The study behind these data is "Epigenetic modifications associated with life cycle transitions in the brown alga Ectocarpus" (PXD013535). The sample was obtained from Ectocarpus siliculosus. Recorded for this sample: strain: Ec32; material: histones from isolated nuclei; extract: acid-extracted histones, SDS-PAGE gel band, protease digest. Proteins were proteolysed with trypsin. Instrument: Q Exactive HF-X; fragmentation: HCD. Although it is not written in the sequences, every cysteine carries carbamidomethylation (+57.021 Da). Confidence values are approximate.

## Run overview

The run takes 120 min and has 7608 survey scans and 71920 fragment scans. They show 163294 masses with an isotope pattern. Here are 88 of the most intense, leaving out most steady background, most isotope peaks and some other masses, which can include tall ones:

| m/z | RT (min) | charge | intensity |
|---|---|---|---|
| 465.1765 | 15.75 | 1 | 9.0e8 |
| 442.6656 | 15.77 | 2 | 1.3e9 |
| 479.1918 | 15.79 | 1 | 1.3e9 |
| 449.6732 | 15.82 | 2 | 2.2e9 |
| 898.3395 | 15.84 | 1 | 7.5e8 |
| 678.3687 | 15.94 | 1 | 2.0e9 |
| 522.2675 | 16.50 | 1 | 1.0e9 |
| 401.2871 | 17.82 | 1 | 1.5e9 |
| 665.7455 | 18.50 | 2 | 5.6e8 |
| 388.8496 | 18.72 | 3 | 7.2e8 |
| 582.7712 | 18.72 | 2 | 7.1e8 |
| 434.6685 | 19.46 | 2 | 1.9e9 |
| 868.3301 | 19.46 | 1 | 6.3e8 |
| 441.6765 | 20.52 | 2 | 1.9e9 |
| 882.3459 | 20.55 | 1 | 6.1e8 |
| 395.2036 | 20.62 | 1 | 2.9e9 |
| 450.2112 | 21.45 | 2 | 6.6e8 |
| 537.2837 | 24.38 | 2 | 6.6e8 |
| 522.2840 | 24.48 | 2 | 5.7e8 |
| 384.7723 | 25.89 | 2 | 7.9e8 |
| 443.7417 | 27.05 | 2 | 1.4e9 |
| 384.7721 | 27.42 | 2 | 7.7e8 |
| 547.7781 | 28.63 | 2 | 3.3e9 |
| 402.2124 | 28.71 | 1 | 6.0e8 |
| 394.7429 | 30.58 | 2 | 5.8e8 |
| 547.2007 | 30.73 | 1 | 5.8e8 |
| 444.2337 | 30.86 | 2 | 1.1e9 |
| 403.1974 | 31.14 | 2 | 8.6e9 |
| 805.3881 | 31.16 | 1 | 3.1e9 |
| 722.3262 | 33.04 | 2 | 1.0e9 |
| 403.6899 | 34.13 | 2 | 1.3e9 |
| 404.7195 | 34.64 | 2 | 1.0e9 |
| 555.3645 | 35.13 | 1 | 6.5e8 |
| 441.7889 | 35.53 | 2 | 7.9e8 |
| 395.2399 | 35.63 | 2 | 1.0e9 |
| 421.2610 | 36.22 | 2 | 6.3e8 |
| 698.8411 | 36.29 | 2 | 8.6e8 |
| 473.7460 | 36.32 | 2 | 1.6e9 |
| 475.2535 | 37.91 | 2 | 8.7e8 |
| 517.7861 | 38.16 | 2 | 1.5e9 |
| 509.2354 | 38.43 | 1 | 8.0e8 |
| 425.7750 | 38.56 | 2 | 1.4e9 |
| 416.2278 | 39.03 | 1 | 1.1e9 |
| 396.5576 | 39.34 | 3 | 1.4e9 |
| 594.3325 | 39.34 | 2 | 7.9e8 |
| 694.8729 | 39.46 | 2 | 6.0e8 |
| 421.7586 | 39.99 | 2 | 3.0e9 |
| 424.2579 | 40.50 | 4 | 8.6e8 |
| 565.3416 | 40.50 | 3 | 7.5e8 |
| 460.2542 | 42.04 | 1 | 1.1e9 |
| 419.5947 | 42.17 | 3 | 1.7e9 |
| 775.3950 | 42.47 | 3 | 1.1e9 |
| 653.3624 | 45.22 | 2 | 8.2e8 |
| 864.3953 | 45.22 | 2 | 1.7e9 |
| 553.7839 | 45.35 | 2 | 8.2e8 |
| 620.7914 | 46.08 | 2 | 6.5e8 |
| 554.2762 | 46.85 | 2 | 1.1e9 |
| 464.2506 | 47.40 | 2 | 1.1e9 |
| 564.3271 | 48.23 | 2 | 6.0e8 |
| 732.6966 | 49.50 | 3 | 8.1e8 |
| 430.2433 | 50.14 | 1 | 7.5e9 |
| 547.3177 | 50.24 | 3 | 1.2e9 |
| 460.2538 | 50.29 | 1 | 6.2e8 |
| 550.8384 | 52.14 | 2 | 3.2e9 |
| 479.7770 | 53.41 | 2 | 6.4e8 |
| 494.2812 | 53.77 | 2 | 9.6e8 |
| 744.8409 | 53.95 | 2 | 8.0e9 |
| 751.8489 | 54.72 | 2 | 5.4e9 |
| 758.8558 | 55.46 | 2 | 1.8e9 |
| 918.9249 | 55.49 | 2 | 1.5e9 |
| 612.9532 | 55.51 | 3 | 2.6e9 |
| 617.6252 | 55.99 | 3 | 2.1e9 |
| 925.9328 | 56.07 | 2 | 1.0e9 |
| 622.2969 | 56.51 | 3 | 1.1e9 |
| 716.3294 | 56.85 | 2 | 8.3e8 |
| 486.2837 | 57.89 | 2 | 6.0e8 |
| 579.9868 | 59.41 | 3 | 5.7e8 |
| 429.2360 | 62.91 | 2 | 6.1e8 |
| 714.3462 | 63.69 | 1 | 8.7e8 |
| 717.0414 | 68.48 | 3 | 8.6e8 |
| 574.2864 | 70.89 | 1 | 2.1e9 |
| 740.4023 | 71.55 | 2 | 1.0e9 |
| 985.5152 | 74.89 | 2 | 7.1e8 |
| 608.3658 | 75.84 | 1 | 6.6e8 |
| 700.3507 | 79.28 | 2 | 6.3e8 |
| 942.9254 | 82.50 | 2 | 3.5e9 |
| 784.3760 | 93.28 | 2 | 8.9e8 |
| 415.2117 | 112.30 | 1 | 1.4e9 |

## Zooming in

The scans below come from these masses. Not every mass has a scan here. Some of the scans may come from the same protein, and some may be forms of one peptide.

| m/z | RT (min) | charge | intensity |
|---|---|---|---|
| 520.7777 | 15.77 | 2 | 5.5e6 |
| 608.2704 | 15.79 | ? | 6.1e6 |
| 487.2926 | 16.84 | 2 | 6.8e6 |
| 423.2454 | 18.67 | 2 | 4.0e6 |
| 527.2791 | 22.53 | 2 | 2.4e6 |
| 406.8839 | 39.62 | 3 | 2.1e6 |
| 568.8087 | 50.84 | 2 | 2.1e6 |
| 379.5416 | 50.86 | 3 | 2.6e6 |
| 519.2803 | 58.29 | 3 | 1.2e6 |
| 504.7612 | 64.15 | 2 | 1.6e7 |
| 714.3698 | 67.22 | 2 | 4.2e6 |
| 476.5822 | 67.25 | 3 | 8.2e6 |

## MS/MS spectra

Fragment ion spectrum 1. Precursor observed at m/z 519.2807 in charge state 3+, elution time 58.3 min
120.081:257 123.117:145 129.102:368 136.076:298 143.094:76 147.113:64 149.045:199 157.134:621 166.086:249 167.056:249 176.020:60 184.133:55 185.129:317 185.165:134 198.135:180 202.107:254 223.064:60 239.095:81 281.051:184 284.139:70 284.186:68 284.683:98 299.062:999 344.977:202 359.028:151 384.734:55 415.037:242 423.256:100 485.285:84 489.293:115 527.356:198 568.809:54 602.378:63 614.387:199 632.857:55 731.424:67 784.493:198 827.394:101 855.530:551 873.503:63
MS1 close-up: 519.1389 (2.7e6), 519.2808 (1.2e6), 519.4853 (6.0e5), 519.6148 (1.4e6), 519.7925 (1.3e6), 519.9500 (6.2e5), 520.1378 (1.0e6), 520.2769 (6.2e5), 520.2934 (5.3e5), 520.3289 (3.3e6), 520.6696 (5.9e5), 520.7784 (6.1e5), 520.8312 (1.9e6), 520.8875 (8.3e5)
Possible sequences: {"GAYKYLEELWRK": "90%"}
Assigned peaks: {"y1 +K": 147.113, "y3 +WR": 489.293, "y4 +L": 602.378, "y5 +E": 731.424, "y8(2+) +YLE": 568.809, "y9(2+) +K": 632.857, "y1-H2O": 129.102, "imm Y": 136.076}

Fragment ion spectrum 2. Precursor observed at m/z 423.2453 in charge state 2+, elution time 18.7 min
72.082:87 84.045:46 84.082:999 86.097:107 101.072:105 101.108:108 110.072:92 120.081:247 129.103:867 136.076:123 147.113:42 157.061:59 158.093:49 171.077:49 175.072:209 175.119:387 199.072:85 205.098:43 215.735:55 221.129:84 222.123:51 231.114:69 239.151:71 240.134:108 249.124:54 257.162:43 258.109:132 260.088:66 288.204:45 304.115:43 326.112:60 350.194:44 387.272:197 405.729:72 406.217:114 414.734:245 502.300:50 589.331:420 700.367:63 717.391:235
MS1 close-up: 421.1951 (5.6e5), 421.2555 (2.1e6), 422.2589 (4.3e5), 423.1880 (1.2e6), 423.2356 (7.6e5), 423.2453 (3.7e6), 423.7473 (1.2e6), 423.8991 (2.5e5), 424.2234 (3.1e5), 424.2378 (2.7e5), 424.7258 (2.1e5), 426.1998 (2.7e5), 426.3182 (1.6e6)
Possible sequences: {"KQSDVLR": "99%"}
Assigned peaks: {"y1 +R": 175.119, "y2 +L": 288.204, "y3 +V": 387.272, "y4 +D": 502.300, "y5 +S": 589.331, "y6 +Q": 717.391, "b2 +KQ": 257.162, "y1-NH3": 158.093, "y6-NH3": 700.367, "y6-H2O(2+)": 350.194, "b2-H2O": 239.151, "b2-NH3": 240.134, "a1": 101.108, "prec-NH3(2+)": 414.734, "imm V": 72.082, "imm Q-NH3": 84.045, "imm K-NH3": 84.082, "imm L/I": 86.097, "imm Q": 101.072}

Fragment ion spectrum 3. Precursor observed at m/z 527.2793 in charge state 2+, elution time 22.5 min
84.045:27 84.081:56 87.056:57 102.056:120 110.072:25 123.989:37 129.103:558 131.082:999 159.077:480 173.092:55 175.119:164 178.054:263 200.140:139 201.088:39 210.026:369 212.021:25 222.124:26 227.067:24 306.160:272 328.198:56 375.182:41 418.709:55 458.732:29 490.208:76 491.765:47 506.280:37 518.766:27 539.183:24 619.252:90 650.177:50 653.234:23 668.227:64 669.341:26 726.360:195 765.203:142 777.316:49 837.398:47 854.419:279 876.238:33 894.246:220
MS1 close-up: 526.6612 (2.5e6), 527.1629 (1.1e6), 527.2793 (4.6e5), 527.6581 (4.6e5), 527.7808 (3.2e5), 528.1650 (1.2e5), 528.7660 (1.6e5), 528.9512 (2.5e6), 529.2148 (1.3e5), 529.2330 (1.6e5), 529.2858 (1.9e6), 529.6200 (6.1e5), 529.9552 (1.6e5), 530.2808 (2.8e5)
Possible sequences: {"AKQGYTMVR": "99%"}
Assigned peaks: {"y1 +R": 175.119, "y4 +TMV": 506.280, "y5 +Y": 669.341, "y6 +G": 726.360, "y7 +Q": 854.419, "y8(2+) +K": 491.765, "b2 +AK": 200.140, "b3 +Q": 328.198, "y7-NH3": 837.398, "y7-H2O(2+)": 418.709, "prec-NH3(2+)": 518.766, "imm Q-NH3": 84.045, "imm K-NH3": 84.081}

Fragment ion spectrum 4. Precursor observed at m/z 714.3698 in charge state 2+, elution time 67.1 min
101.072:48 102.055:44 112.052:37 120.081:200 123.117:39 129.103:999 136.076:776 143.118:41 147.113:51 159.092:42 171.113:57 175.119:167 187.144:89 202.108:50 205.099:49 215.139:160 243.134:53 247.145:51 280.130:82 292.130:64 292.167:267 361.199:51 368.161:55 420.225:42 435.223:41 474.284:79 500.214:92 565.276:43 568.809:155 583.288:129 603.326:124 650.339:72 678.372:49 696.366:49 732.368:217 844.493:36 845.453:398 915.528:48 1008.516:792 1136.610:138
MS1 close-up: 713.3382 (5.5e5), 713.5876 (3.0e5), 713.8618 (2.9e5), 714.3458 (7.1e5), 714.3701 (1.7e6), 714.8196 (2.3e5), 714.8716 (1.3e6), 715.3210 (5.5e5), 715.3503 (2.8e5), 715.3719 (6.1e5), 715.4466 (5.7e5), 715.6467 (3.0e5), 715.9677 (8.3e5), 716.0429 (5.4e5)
Against scan 1, this peptide measures about 128.10 Da lighter. Shifted by that mass, divided by the ion's charge: scan 1's y3 to 361.199 (y2 here), y4 to 474.284 (y3 here), y5 to 603.326 (y4 here), y9(2+) to 568.809 (y8(2+) here).
Possible sequences: {"GAYKYLEELWR": "99%"}
Assigned peaks: {"y1 +R": 175.119, "y2 +W": 361.199, "y3 +L": 474.284, "y4 +E": 603.326, "y5 +E": 732.368, "y6 +L": 845.453, "y7 +Y": 1008.516, "y8 +K": 1136.610, "y8(2+)": 568.809, "y9(2+) +Y": 650.339, "b3 +GAY": 292.130, "b4 +K": 420.225, "b5 +Y": 583.288, "b6 +L": 696.366, "b5-H2O": 565.276, "a2": 101.072, "int LE-CO": 215.139, "int LE": 243.134, "int YK": 292.167, "imm E": 102.055, "imm Y": 136.076, "imm W": 159.092}

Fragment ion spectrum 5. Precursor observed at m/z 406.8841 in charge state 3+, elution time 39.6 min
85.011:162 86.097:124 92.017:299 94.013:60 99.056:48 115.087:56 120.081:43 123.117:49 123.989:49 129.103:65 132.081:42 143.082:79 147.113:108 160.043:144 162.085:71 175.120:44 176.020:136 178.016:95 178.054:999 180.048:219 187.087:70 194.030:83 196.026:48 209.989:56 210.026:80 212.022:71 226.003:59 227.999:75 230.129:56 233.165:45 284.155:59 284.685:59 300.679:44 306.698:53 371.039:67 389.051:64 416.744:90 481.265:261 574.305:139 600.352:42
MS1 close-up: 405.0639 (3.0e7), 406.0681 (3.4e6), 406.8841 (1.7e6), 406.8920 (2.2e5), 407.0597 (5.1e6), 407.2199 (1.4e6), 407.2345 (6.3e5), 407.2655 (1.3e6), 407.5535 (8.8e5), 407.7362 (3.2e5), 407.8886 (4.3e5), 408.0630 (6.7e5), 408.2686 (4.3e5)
Possible sequences: {"AWEYRQLPR": "98%"}
Assigned peaks: {"y1 +R": 175.120, "y6(2+)": 416.744, "y7(2+) +E": 481.265, "y8(2+) +W": 574.305, "a2": 230.129, "imm L/I": 86.097}

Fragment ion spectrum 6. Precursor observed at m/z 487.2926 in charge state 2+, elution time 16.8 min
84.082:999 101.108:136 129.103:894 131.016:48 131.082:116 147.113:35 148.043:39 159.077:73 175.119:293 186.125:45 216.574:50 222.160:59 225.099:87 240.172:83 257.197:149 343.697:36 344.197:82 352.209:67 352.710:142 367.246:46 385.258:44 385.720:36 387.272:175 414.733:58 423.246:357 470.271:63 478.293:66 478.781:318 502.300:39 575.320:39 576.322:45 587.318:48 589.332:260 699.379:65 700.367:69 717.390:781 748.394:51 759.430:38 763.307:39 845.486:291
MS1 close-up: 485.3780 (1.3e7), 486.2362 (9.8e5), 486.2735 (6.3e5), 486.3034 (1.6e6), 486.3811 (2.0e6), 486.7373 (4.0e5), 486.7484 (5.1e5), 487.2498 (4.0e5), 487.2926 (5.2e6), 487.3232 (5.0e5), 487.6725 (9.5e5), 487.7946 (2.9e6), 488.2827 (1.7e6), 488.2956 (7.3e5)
Against scan 2, the neutral mass is about 128.09 Da heavier. Recurring here: that scan's y1, y3, y4, y5 and y6. Moved by the same mass: that scan's b2 to 385.258 (b3 here).
Possible sequences: {"KKQSDVLR": "99%"}
Assigned peaks: {"y1 +R": 175.119, "y3 +VL": 387.272, "y4 +D": 502.300, "y5 +S": 589.332, "y6 +Q": 717.390, "y7 +K": 845.486, "y7(2+)": 423.246, "b2 +KK": 257.197, "b3 +Q": 385.258, "b5 +SD": 587.318, "b6(2+) +V": 343.697, "y6-H2O": 699.379, "y6-NH3": 700.367, "y7-NH3(2+)": 414.733, "b2-NH3": 240.172, "b3-H2O": 367.246, "a1": 101.108, "prec-H2O(2+)": 478.293, "prec-NH3(2+)": 478.781, "imm K-NH3": 84.082}

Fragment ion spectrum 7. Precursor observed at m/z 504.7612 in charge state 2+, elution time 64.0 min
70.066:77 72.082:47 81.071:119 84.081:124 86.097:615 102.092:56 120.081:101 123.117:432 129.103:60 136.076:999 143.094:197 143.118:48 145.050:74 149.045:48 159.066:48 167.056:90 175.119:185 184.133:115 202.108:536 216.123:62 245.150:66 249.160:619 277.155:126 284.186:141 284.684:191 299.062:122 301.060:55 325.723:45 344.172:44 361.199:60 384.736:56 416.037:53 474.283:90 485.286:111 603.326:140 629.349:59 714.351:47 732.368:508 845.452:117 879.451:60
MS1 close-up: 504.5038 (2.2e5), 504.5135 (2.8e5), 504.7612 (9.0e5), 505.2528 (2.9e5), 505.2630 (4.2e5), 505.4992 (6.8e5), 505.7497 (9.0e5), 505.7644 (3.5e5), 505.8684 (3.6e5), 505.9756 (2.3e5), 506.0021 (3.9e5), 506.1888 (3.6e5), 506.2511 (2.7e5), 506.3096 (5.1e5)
Compared with scan 4, the neutral mass is about 419.22 Da lighter. Recurring here: that scan's y1, y2, y3, y4, y5 and y6. Shifted by that mass: that scan's b6 to 277.155 (b2 here).
Possible sequences: {"YLEELWR": "99%"}
Assigned peaks: {"y1 +R": 175.119, "y2 +W": 361.199, "y3 +L": 474.283, "y4 +E": 603.326, "y5 +E": 732.368, "y6 +L": 845.452, "b2 +YL": 277.155, "y2-NH3": 344.172, "y5-H2O": 714.351, "a2": 249.160, "imm L/I": 86.097, "imm Y": 136.076}

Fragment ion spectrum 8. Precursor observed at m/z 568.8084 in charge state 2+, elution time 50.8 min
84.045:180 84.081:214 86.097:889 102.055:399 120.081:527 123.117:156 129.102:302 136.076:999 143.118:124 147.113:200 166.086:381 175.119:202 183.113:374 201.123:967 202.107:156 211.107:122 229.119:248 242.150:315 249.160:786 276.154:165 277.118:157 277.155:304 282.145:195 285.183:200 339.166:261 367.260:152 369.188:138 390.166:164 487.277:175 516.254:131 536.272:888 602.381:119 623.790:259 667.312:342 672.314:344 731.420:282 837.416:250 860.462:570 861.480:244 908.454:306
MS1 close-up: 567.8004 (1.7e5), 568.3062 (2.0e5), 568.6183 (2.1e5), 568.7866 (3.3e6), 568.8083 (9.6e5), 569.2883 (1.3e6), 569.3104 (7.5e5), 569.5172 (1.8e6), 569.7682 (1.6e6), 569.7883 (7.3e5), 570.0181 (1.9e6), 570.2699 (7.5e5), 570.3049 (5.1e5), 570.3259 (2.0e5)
Compared with scan 7, the neutral mass is about 128.09 Da heavier. Recurring here: scan 7's b2. Shifted by that mass: scan 7's y3 to 602.381 (y4 here), y4 to 731.420 (y5 here), y5 to 860.462 (y6 here).
Possible sequences: {"YLEELWRK": "99%"}
Assigned peaks: {"y1 +K": 147.113, "y4 +LWR": 602.381, "y5 +E": 731.420, "y6 +E": 860.462, "y7(2+) +L": 487.277, "b2 +YL": 277.155, "y1-H2O": 129.102, "a2": 249.160, "imm E-H2O": 84.045, "imm K-NH3": 84.081, "imm L/I": 86.097, "imm E": 102.055, "imm Y": 136.076}
Probable second peptide in the scan: EVAGLMPYEK/2 at m/z 568.79, with b2 229.119, y2 276.154, y4 536.272, y5 667.312, y7 837.416, y8 908.454

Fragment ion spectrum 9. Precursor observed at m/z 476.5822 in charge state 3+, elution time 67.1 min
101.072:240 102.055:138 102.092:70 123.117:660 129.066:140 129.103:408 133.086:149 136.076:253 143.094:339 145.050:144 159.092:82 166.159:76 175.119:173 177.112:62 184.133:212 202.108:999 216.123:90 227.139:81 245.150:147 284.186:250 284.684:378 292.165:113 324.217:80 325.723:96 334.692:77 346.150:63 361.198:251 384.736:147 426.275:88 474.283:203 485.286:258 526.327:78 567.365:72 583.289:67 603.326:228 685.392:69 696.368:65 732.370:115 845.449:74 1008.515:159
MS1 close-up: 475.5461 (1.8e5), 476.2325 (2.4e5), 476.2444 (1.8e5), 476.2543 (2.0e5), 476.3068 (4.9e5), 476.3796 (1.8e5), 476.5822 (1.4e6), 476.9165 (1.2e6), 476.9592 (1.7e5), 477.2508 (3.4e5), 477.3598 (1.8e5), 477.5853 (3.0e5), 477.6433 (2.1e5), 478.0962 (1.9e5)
Same neutral mass as scan 4, at another charge and at about the same time. Shared peaks include that scan's b6, y1, y2, y3, y4, y5, y6 and y7.
Possible sequences: {"GAYKYLEELWR": "99%"}
Assigned peaks: {"y1 +R": 175.119, "y2 +W": 361.198, "y3 +L": 474.283, "y4 +E": 603.326, "y5 +E": 732.370, "y6 +L": 845.449, "y7 +Y": 1008.515, "b2 +GA": 129.066, "b5 +YKY": 583.289, "b6 +L": 696.368, "a2": 101.072, "imm E": 102.055, "imm Y": 136.076, "imm W": 159.092}

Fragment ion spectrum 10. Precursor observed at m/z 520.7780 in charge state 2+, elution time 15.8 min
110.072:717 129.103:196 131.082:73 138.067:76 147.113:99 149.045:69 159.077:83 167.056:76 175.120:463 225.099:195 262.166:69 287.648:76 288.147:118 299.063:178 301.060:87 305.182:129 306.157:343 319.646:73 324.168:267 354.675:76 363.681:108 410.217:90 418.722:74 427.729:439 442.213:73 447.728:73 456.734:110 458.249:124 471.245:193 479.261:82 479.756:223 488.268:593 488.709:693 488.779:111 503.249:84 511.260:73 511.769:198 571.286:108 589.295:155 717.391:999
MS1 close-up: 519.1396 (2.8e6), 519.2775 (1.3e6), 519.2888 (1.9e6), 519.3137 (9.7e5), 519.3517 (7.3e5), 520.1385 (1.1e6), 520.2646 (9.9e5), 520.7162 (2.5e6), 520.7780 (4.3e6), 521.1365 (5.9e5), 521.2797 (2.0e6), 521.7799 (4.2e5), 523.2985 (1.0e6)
Possible sequences: {"VSHPTRTDK": "99%"}
Assigned peaks: {"y1 +K": 147.113, "y6": 717.391, "y7(2+) +H": 427.729, "y8(2+) +S": 471.245, "b3 +VSH": 324.168, "b8(2+)": 447.728, "y1-H2O": 129.103, "y7-H2O(2+)": 418.722, "b3-H2O": 306.157, "int SH": 225.099, "int PTRTD": 571.286, "imm H": 110.072}

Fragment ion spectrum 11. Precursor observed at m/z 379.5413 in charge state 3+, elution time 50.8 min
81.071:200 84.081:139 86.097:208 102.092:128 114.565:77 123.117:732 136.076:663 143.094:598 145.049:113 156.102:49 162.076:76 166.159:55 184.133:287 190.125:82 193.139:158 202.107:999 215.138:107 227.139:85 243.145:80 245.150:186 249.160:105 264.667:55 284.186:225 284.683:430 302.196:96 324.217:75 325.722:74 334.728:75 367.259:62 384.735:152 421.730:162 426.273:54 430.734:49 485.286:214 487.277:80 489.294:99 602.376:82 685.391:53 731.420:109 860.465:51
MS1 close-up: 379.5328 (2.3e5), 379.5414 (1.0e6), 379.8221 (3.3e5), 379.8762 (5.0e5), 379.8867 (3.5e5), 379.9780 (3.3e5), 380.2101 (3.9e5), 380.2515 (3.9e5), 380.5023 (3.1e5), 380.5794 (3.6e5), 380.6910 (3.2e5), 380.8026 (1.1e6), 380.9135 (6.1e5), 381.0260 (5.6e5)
Same neutral mass as scan 8, at another charge and at about the same time. Shared peaks include that scan's y4, y5, y6 and y7(2+).
Possible sequences: {"YLEELWRK": "99%"}
Assigned peaks: {"y3 +WRK": 489.294, "y3(2+)": 245.150, "y4 +L": 602.376, "y5 +E": 731.420, "y6 +E": 860.465, "y6(2+)": 430.734, "y7(2+) +L": 487.277, "y6-H2O(2+)": 421.730, "a2": 249.160, "imm K-NH3": 84.081, "imm L/I": 86.097, "imm Y": 136.076}

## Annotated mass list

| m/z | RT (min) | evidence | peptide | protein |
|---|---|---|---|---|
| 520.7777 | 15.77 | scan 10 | VSHPTRTDK | Ribosomal protein L15 (D8LNT0) |
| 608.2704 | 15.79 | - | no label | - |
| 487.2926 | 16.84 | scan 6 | KKQSDVLR | Ribosomal protein L15 (D8LNT0) |
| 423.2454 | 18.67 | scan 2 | KQSDVLR | Ribosomal protein L15 (D8LNT0) |
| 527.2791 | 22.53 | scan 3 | AKQGYTMVR | Ribosomal protein L15 (D8LNT0) |
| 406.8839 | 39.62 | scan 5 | AWEYRQLPR | Ribosomal protein L15 (D8LNT0) |
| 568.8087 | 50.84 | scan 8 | YLEELWRK | Ribosomal protein L15 (D8LNT0) |
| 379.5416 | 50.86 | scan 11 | YLEELWRK | Ribosomal protein L15 (D8LNT0) |
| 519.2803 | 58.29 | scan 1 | GAYKYLEELWRK | Ribosomal protein L15 (D8LNT0) |
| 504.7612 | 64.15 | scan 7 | YLEELWR | Ribosomal protein L15 (D8LNT0) |
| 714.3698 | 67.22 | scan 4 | GAYKYLEELWR | Ribosomal protein L15 (D8LNT0) |
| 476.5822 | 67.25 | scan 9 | GAYKYLEELWR | Ribosomal protein L15 (D8LNT0) |

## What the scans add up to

- Scans 1, 2, 3, 4, 5, 6, 7, 8, 9, 10 and 11: 9 peptides of Ribosomal protein L15 (Esi_0005_0174, D8LNT0). These scans cover residues 2-20, 27-35, 39-47 and 55-63 of its 205 residues.